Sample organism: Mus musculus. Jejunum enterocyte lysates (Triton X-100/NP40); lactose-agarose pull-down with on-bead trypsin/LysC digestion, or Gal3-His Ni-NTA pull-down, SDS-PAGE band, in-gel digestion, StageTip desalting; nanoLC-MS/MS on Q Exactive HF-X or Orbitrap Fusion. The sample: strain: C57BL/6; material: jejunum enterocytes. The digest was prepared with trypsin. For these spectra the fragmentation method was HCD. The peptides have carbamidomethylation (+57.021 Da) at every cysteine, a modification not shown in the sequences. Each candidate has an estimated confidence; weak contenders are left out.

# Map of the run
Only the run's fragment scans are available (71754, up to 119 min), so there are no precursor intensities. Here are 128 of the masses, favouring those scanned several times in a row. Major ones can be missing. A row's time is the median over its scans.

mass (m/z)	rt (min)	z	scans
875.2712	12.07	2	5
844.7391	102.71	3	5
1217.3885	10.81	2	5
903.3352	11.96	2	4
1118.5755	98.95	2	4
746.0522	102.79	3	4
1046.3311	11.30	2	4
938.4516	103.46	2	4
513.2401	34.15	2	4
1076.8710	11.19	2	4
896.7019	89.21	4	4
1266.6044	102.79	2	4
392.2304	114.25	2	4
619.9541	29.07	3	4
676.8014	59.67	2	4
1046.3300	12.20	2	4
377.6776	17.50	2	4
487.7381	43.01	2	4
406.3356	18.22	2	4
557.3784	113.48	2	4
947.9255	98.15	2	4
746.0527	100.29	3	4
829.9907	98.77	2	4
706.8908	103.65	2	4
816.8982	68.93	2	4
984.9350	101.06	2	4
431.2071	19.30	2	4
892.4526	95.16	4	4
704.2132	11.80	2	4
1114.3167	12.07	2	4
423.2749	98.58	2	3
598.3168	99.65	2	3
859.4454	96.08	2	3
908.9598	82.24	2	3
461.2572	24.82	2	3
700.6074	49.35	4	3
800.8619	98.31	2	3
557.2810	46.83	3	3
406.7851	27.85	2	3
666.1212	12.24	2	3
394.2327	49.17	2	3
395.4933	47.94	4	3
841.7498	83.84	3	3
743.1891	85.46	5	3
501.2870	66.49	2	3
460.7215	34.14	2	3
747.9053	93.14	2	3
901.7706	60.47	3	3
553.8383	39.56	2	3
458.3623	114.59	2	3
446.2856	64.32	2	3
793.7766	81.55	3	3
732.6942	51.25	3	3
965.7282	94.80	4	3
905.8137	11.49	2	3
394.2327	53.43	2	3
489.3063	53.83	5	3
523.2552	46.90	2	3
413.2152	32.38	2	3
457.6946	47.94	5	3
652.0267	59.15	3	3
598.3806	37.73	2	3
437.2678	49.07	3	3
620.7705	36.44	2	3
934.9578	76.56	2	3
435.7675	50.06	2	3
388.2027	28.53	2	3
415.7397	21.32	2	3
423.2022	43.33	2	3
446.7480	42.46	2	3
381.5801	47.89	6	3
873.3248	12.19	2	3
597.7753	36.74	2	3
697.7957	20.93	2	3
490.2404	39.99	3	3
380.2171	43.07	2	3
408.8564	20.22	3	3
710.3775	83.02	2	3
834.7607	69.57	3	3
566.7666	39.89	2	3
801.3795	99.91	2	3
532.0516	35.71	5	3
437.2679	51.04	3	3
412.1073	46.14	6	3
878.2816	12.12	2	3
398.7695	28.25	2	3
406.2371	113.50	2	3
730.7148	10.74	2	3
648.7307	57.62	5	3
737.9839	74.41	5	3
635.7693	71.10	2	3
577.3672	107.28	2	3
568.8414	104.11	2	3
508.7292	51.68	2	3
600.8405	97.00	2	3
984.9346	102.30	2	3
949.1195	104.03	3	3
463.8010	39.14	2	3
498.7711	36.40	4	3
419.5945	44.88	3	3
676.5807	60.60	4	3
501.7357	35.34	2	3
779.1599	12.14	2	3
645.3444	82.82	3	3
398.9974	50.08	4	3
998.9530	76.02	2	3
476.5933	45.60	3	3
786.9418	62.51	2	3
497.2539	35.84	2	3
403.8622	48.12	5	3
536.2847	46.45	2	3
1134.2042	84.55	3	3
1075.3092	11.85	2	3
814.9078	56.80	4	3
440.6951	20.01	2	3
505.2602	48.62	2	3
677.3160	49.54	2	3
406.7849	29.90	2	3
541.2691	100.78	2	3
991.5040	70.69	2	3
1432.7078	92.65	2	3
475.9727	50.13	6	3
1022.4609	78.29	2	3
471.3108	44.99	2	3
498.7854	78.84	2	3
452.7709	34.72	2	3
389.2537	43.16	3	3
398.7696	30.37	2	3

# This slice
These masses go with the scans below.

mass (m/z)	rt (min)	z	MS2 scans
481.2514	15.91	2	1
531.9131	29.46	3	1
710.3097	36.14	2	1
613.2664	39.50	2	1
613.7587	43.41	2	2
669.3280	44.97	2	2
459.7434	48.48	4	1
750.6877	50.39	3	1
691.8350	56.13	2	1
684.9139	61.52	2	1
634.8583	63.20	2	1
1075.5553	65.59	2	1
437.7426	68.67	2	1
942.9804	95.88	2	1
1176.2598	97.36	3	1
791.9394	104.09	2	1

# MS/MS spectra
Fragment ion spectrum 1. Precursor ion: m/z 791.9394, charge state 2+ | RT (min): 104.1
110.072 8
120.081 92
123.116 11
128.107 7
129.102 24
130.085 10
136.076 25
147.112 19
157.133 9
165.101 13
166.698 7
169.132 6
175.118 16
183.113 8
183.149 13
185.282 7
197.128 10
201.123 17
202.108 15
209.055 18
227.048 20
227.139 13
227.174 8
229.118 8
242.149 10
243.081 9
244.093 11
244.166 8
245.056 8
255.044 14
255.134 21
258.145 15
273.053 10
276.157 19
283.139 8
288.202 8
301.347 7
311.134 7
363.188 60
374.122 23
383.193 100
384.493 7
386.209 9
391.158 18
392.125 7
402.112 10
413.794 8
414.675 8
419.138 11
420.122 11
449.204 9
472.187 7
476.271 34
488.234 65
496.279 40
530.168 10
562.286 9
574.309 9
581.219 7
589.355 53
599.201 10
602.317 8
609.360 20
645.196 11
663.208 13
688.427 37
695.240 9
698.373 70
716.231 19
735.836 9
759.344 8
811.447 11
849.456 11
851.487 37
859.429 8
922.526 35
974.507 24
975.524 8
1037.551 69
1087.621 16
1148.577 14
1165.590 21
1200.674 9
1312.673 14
Sequences that fit:
  (+26)-LDQLIYIPLPDEK [highly likely]
Fragment assignments: {"147.112": "y1", "276.157": "y2", "488.234": "y4", "698.373": "y6", "811.447": "y7", "974.507": "y8", "1087.621": "y9", "1200.674": "y10", "255.134": "b2", "383.193": "b3", "496.279": "b4", "609.360": "b5", "129.102": "y1-H2O", "130.085": "y1-NH3", "258.145": "y2-H2O", "227.139": "a2", "136.076": "imm(Y)"}

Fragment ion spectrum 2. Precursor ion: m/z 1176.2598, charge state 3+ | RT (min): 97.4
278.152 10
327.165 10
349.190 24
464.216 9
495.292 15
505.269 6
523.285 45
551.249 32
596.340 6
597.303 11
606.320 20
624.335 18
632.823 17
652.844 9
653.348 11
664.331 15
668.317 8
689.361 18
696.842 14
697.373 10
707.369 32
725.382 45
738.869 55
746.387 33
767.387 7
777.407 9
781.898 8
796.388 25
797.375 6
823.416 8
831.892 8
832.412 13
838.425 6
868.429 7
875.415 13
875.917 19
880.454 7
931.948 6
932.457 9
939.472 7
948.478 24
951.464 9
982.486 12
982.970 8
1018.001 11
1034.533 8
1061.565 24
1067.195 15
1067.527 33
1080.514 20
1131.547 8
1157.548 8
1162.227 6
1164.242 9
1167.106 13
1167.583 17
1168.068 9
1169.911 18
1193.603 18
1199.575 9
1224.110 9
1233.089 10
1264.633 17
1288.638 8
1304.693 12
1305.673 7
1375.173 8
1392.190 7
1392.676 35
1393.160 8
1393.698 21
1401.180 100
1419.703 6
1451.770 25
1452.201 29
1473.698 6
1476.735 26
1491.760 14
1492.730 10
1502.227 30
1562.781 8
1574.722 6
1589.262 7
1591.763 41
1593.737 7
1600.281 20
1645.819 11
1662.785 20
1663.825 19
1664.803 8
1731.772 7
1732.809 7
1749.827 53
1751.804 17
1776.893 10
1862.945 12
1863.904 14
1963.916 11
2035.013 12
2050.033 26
Sequences that fit: unassigned

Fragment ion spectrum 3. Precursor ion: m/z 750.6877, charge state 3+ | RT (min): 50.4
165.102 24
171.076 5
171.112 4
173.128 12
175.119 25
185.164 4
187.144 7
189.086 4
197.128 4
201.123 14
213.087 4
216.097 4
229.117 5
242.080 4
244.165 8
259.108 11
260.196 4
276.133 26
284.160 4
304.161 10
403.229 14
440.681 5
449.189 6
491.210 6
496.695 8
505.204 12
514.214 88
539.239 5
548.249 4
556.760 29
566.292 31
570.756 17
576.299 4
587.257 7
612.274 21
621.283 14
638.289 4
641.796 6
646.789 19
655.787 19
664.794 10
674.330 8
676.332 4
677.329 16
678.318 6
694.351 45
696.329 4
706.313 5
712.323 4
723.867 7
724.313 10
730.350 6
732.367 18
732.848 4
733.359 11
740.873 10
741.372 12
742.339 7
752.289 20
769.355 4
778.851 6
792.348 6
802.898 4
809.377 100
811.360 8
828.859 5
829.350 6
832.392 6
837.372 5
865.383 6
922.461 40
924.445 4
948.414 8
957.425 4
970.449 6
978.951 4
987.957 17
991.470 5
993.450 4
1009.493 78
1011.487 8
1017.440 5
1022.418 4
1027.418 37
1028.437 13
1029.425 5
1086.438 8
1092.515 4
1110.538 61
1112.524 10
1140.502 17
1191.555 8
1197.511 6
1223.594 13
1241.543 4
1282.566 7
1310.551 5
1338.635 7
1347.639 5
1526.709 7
Sequences that fit:
  FQSSHHSTDITSLDQYVER [almost certain]
Fragment assignments: {"175.119": "y1", "304.161": "y2", "403.229": "y3", "566.292": "y4", "694.351": "y5", "809.377": "y6", "922.461": "y7", "1009.493": "y8", "1110.538": "y9", "832.392": "y14^2", "987.957": "y17^2", "276.133": "b2", "587.257": "b5", "724.313": "b6", "1027.418": "b9", "514.214": "b9^2", "1140.502": "b10", "570.756": "b10^2", "1241.543": "b11", "621.283": "b11^2", "664.794": "b12^2", "778.851": "b14^2", "677.329": "y5-NH3", "792.348": "y6-NH3", "978.951": "y17-H2O^2", "259.108": "b2-NH3", "505.204": "b9-H2O^2", "612.274": "b11-H2O^2", "655.787": "b12-H2O^2", "171.076": "int. ST-H2O", "173.128": "int. SL-CO", "189.086": "int. ST", "201.123": "int. SL", "216.097": "int. QS", "229.117": "int. DI", "449.189": "int. SSHH"}

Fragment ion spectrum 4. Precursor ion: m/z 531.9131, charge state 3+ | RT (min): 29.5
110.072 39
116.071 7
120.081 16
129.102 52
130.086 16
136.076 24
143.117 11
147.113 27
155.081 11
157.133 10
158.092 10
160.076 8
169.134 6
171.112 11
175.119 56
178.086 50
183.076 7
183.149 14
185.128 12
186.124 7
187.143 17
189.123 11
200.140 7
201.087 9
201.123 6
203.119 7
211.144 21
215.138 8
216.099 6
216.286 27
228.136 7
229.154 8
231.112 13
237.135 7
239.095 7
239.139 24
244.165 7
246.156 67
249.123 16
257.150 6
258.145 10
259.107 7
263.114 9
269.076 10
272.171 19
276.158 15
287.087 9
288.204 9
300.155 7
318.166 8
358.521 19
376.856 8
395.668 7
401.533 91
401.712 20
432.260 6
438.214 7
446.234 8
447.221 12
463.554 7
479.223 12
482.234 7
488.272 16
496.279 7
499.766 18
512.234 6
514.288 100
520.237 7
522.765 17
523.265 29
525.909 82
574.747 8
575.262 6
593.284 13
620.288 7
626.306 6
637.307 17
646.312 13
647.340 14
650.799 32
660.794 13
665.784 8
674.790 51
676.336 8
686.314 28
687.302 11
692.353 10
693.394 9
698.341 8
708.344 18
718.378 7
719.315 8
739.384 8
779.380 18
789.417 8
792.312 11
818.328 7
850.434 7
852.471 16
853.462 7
Sequences that fit:
  (ac)-YADERDRAEAEAR [less likely]
Fragment assignments: {"175.119": "y1", "246.156": "y2", "446.234": "y4", "646.312": "y6", "401.712": "y7^2", "401.533": "y10^3", "463.554": "y12^3", "792.312": "b6", "574.747": "b9^2", "674.790": "b11^2", "158.092": "y1-NH3", "593.284": "y10-NH3^2", "650.799": "y11-NH3^2", "686.314": "y12-NH3^2", "259.107": "b2-H2O", "665.784": "b11-H2O^2", "178.086": "a1", "249.123": "a2", "525.909": "precursor-H2O^3", "136.076": "imm(Y)"}

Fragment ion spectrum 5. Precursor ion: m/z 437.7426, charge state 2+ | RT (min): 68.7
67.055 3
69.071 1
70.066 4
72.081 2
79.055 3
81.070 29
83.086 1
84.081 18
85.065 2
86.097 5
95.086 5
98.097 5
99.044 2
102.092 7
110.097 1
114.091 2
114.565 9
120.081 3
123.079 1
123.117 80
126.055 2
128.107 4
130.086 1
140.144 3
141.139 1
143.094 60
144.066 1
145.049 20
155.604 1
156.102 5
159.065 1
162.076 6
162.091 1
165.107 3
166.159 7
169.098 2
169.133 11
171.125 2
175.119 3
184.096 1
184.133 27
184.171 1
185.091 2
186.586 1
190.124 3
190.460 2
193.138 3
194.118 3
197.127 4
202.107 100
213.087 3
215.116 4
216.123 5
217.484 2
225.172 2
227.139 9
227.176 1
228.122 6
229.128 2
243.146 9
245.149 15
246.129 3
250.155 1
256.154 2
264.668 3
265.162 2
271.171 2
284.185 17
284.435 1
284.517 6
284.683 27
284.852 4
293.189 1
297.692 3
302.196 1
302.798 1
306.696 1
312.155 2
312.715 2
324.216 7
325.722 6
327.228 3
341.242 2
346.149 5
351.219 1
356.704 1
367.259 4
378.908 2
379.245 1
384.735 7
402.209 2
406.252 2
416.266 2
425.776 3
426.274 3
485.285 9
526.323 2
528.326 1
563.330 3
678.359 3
Sequences that fit: unassigned

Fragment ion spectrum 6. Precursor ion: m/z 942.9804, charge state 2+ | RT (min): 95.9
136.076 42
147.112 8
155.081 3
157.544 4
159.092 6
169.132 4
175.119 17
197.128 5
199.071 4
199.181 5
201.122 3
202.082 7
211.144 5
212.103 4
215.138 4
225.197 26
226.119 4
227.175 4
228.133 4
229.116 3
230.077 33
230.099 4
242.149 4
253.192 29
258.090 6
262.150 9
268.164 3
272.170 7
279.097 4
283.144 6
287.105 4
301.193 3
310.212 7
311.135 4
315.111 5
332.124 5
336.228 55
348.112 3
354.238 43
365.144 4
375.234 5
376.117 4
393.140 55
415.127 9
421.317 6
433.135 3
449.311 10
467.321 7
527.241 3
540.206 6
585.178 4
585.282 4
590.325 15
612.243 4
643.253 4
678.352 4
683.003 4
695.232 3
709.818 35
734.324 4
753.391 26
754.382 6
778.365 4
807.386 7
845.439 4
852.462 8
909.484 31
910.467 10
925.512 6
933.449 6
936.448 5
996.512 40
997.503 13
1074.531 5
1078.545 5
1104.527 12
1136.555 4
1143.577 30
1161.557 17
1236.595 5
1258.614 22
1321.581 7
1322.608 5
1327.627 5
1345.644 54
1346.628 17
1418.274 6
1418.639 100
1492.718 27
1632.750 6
Sequences that fit:
  (+26)-LLTLPCGPAEEEFVQR [highly likely]
Fragment assignments: {"175.119": "y1", "678.352": "y5", "807.386": "y6", "936.448": "y7", "1104.527": "y9", "1161.557": "y10", "1321.581": "y11", "1418.639": "y12", "709.818": "y12^2", "1632.750": "y14", "253.192": "b2", "354.238": "b3", "467.321": "b4", "1078.545": "b10", "336.228": "b3-H2O", "449.311": "b4-H2O", "225.197": "a2", "226.119": "int. GPA", "315.111": "int. PCG", "612.243": "int. PCGPAE"}

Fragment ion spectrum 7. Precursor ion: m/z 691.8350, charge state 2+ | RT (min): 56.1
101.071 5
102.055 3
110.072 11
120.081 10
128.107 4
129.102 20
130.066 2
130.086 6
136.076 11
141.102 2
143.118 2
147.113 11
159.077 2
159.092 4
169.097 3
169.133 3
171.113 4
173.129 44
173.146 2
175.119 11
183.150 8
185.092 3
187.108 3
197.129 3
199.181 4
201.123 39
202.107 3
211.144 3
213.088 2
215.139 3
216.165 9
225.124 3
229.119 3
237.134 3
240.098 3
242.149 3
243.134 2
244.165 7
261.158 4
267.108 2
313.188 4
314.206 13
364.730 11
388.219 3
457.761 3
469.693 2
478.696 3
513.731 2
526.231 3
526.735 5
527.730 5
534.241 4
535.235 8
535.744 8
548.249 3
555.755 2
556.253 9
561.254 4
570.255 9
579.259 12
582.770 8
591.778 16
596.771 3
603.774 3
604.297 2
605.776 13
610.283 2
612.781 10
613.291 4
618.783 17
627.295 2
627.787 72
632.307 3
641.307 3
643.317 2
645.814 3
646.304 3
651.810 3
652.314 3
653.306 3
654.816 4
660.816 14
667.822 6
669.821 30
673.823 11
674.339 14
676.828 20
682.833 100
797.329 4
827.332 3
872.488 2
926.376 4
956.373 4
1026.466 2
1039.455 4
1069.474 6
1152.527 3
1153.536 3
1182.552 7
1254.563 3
Sequences that fit:
  TVIIEQSWGSPK + a calcium ion in place of two protons (+37.947 Da) (site open) [highly likely]
Fragment assignments: {"147.113": "y1", "244.165": "y2", "388.219": "y4", "956.373": "y8", "478.696": "y8^2", "1069.474": "y9", "535.235": "y9^2", "1182.552": "y10", "591.778": "y10^2", "641.307": "y11^2", "201.123": "b2", "314.206": "b3", "129.102": "y1-H2O", "130.086": "y1-NH3", "313.188": "y3-H2O", "643.317": "y6-H2O", "469.693": "y8-H2O^2", "526.231": "y9-H2O^2", "582.770": "y10-H2O^2", "632.307": "y11-H2O^2", "173.129": "a2", "682.833": "precursor-H2O^2", "101.071": "imm(Q)", "159.092": "imm(W)"}

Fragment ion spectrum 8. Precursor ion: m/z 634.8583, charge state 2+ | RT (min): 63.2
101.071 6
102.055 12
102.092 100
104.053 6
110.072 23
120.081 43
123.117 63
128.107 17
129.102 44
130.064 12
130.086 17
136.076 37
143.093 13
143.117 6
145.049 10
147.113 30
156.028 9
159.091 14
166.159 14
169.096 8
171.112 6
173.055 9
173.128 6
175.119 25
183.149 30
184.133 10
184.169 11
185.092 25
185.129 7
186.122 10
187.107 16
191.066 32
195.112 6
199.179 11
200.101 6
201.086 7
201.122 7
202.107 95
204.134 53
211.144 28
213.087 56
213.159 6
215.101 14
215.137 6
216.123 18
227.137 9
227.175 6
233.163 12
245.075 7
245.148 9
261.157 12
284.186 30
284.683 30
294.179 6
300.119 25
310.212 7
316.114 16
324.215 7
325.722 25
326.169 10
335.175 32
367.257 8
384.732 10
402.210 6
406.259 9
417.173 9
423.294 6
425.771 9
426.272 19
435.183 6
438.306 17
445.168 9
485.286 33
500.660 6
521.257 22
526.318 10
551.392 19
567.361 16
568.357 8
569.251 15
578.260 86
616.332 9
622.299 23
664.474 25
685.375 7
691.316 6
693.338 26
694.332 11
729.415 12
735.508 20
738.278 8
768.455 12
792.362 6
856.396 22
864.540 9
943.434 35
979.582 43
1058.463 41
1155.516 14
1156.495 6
Sequences that fit:
  KPLVIIAEDVDG [highly likely]
Fragment assignments: {"191.066": "y2", "438.306": "b4", "551.392": "b5", "664.474": "b6", "735.508": "b7", "864.540": "b8", "979.582": "b9", "173.055": "y2-H2O", "102.055": "imm(E)"}

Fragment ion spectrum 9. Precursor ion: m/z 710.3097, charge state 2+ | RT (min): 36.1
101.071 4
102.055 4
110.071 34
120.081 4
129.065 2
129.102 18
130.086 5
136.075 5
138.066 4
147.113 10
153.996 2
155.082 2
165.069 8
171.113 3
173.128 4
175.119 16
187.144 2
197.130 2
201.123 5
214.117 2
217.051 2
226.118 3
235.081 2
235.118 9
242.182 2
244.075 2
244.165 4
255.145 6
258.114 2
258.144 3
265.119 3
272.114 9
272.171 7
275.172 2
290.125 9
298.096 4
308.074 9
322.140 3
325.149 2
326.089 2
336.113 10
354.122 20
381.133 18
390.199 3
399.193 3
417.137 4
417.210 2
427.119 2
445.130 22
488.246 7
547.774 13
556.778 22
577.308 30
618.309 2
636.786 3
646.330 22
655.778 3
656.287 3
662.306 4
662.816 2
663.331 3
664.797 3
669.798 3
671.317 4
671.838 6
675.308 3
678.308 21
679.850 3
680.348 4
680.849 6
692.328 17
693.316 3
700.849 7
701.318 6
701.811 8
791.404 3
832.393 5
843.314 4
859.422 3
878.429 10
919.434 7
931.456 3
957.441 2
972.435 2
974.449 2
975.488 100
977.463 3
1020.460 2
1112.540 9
Sequences that fit:
  M(ox)CHPSVDGFTPR [almost certain]
Fragment assignments: {"175.119": "y1", "272.171": "y2", "577.308": "y5", "692.328": "y6", "791.404": "y7", "878.429": "y8", "975.488": "y9", "488.246": "y9^2", "1112.540": "y10", "556.778": "y10^2", "636.786": "y11^2", "308.074": "b2", "445.130": "b3", "843.314": "b7", "255.145": "y2-NH3", "675.308": "y6-NH3", "547.774": "y10-H2O^2", "244.075": "b2-CH4SO", "381.133": "b3-CH4SO", "427.119": "b3-H2O", "417.137": "a3", "678.308": "precursor-CH4SO^2", "235.118": "int. HP", "298.096": "int. CH", "110.071": "imm(H)", "120.081": "imm(F)"}

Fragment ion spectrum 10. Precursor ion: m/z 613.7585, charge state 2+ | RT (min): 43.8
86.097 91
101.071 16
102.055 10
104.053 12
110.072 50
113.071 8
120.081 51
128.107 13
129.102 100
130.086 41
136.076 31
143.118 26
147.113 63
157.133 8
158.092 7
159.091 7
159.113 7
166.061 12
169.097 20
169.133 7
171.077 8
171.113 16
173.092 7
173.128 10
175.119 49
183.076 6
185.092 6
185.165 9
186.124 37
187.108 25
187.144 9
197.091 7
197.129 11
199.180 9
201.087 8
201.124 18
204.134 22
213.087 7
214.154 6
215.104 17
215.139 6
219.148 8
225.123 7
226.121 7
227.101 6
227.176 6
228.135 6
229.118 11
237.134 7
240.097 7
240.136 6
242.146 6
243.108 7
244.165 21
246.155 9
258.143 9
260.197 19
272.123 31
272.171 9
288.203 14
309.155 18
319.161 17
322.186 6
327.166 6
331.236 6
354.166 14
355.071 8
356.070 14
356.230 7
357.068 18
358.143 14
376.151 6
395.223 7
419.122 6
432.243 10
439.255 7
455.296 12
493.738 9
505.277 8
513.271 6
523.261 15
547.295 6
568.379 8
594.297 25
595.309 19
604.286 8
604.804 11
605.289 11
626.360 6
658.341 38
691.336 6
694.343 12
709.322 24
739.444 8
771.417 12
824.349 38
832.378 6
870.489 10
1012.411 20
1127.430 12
Sequences that fit:
  VN(deam)GMDDASNFR [almost certain]
Fragment assignments: {"175.119": "y1", "322.186": "y2", "523.261": "y4", "594.297": "y5", "709.322": "y6", "824.349": "y7", "1012.411": "y9", "1127.430": "y10", "215.104": "b2", "272.123": "b3", "158.092": "y1-NH3", "197.091": "b2-H2O", "187.108": "a2", "419.122": "int. N(deam)GMD", "104.053": "imm(M)", "120.081": "imm(F)"}

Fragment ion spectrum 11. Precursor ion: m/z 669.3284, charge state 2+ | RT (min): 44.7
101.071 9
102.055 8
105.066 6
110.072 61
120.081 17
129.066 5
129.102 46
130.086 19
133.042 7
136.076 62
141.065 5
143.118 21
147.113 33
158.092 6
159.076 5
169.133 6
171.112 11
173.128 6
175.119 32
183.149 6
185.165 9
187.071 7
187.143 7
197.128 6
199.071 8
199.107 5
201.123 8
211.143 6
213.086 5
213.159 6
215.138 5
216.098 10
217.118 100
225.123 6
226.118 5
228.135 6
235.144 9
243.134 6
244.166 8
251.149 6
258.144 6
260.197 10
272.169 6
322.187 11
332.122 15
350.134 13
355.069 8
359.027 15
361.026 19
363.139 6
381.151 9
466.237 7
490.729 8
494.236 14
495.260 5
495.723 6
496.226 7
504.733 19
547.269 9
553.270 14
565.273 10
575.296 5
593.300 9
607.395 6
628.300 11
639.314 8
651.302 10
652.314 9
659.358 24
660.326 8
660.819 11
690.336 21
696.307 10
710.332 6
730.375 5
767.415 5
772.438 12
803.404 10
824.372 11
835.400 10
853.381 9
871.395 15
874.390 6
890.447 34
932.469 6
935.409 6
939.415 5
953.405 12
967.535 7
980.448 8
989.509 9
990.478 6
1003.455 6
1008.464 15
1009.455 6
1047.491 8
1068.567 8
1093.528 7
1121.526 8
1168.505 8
Sequences that fit:
  EGGHIVYDHLPT [almost certain]
Fragment assignments: {"217.118": "y2", "187.071": "b2", "381.151": "b4", "494.236": "b5", "593.300": "b6", "871.395": "b8", "504.733": "b9^2", "199.107": "y2-H2O", "363.139": "b4-H2O", "575.296": "b6-H2O", "853.381": "b8-H2O", "495.723": "b9-H2O^2", "102.055": "a1", "159.076": "a2", "216.098": "a3", "466.237": "a5", "660.326": "precursor-H2O^2", "660.819": "precursor-NH3^2", "110.072": "imm(H)", "136.076": "imm(Y)", "496.226": "b9-H2O^2 isotope"}

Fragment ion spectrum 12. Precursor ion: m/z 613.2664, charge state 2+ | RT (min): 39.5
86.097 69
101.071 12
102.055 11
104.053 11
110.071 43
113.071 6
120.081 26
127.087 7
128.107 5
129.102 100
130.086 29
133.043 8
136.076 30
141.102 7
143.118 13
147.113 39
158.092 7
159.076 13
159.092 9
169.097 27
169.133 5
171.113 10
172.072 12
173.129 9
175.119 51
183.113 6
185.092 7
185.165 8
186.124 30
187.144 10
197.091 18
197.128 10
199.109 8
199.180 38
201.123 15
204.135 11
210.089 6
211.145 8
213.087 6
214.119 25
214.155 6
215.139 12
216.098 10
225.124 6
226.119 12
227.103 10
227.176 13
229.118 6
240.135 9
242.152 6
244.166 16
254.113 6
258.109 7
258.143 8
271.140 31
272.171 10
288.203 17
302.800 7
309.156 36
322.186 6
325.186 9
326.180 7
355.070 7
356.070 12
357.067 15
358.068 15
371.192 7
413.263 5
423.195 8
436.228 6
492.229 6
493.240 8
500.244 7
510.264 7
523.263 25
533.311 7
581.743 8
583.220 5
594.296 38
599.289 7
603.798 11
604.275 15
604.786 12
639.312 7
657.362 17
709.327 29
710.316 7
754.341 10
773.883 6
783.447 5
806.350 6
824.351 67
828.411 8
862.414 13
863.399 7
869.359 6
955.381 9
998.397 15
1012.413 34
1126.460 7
Relative to scan 10, this peptide measures about 0.98 Da lighter. The peaks in common include that scan's y1, y2, y4, y5, y6, y7 and y9. Shifted by that mass: scan 10's b2 to 214.119, b3 to 271.140, y10 to 1126.460.
Sequences that fit:
  VNGMDDASNFR [almost certain]
Fragment assignments: {"175.119": "y1", "322.186": "y2", "436.228": "y3", "523.263": "y4", "594.296": "y5", "709.327": "y6", "824.351": "y7", "955.381": "y8", "1012.413": "y9", "1126.460": "y10", "214.119": "b2", "271.140": "b3", "158.092": "y1-NH3", "806.350": "y7-H2O", "197.091": "b2-NH3", "254.113": "b3-NH3", "186.124": "a2", "104.053": "imm(M)", "120.081": "imm(F)"}

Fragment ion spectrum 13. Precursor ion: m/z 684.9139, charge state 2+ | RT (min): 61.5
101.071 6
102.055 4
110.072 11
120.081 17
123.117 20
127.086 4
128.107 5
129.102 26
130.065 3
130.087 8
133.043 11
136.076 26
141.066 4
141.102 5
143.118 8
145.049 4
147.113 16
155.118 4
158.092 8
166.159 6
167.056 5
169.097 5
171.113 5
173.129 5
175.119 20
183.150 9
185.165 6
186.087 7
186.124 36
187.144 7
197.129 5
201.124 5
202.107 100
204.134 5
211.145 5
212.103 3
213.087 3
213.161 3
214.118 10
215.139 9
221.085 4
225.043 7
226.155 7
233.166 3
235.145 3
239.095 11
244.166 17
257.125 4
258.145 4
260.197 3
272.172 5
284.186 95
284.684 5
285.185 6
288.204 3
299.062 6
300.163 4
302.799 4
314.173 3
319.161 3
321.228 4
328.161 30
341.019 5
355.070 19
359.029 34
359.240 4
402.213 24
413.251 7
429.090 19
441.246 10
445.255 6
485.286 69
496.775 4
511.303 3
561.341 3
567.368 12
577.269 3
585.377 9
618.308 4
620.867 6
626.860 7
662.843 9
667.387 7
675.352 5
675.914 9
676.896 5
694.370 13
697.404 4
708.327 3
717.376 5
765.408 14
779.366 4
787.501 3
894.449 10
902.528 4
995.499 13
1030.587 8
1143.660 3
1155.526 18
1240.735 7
Sequences that fit:
  KPIQDLLLSSVR [highly likely]
Fragment assignments: {"175.119": "y1", "561.341": "y5", "787.501": "y7", "902.528": "y8", "1030.587": "y9", "1143.660": "y10", "1240.735": "y11", "620.867": "y11^2", "226.155": "b2", "158.092": "y1-NH3", "321.228": "b3-H2O", "675.914": "precursor-H2O^2", "101.071": "imm(Q)"}
Looks chimeric with: NVCTEAGMFAIR, charge 2, m/z 684.82; its peaks: b2 214.118, y2 288.204, y3 359.240, y6 694.370, y7 765.408, y8 894.449, y9 995.499, y10 1155.526

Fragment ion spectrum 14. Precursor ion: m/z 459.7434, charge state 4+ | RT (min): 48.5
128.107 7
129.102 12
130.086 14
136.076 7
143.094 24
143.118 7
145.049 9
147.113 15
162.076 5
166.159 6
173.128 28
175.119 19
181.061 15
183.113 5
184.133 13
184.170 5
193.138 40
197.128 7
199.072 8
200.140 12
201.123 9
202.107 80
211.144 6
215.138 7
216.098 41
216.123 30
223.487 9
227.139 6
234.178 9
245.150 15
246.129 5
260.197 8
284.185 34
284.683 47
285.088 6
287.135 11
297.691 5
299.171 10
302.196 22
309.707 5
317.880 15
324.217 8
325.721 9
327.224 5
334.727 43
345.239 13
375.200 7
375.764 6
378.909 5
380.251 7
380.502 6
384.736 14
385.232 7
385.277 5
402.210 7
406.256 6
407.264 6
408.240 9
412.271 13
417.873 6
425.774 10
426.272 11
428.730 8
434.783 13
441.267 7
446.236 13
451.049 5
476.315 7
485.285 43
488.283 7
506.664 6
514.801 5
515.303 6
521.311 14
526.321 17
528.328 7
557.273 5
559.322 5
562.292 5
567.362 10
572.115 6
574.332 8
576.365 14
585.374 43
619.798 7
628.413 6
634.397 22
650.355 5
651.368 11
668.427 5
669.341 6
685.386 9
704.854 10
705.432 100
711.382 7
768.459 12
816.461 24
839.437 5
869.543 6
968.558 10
Sequences that fit:
  SLNIAVDHFQHSAQLR [highly likely]
Fragment assignments: {"175.119": "y1", "574.332": "y5", "711.382": "y6", "839.437": "y7", "562.292": "y9^2", "375.200": "y9^3", "619.798": "y10^2", "669.341": "y11^2", "704.854": "y12^2", "201.123": "b2", "183.113": "b2-H2O", "173.128": "a2"}

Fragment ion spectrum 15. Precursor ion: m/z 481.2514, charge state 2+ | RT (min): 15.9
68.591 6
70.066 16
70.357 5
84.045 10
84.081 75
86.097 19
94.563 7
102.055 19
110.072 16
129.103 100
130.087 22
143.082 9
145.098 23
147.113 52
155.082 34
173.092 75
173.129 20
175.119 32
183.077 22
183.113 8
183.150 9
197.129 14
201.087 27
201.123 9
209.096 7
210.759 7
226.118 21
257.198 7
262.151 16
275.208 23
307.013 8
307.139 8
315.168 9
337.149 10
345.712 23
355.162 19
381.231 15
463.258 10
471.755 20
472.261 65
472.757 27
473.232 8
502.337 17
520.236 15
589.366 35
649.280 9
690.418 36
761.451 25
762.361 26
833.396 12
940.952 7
Sequences that fit:
  KALEEESR [highly likely]
Fragment assignments: {"175.119": "y1", "262.151": "y2", "520.236": "y4", "649.280": "y5", "762.361": "y6", "833.396": "y7", "183.113": "b2-NH3", "84.045": "imm(E-H2O)", "84.081": "imm(K-NH3)", "86.097": "imm(L/I)", "102.055": "imm(E)"}

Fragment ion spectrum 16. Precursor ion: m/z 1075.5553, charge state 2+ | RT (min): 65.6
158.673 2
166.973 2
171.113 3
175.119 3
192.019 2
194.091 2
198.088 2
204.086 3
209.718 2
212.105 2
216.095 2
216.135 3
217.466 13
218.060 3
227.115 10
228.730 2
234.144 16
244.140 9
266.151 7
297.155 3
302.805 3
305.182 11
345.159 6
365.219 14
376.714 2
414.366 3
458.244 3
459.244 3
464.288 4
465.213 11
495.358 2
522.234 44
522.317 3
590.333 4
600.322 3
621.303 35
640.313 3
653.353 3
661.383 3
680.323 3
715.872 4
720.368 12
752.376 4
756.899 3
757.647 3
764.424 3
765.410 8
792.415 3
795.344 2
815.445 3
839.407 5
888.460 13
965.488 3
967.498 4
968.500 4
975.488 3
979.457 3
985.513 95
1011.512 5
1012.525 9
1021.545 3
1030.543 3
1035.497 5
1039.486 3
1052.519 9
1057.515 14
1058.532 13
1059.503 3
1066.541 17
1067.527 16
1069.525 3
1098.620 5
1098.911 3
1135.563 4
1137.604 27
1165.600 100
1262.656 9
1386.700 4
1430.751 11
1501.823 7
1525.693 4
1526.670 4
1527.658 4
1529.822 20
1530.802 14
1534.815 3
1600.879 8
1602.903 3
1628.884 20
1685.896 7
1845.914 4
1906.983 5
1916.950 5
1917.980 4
Sequences that fit:
  SRPYLFSNSLPPAVVGCASK [almost certain]
Fragment assignments: {"234.144": "y2", "305.182": "y3", "465.213": "y4", "522.234": "y5", "621.303": "y6", "720.368": "y7", "888.460": "y9", "985.513": "y10", "1386.700": "y14", "1906.983": "y18", "244.140": "b2", "965.488": "b8", "1052.519": "b9", "1165.600": "b10", "1262.656": "b11", "1430.751": "b13", "715.872": "b13^2", "1529.822": "b14", "765.410": "b14^2", "1628.884": "b15", "1685.896": "b16", "1845.914": "b17", "1916.950": "b18", "216.135": "y2-H2O", "967.498": "y10-H2O", "968.500": "y10-NH3", "227.115": "b2-NH3", "600.322": "b5-NH3", "1035.497": "b9-NH3", "756.899": "b14-NH3^2", "1137.604": "a10", "1501.823": "a14", "1600.879": "a15", "1066.541": "precursor-H2O^2", "171.113": "int. AV", "218.060": "int. GC", "266.151": "int. PPA", "365.219": "int. PPAV", "464.288": "int. PPAVV"}

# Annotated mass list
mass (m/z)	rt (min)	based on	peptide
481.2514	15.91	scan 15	KALEEESR
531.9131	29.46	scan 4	(ac)-YADERDRAEAEAR (only a guess)
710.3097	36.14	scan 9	M(ox)CHPSVDGFTPR
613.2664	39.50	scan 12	VNGMDDASNFR
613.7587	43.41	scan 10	VN(deam)GMDDASNFR
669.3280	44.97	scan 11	EGGHIVYDHLPT
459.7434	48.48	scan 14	SLNIAVDHFQHSAQLR
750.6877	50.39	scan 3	FQSSHHSTDITSLDQYVER
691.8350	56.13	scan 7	TVIIEQSWGSPK plus a calcium ion in place of two protons (+37.947 Da), site not determined
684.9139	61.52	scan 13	KPIQDLLLSSVR
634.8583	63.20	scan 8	KPLVIIAEDVDG
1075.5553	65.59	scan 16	SRPYLFSNSLPPAVVGCASK
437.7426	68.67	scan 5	not assigned
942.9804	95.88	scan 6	(+26)-LLTLPCGPAEEEFVQR
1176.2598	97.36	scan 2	not assigned
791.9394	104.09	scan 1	(+26)-LDQLIYIPLPDEK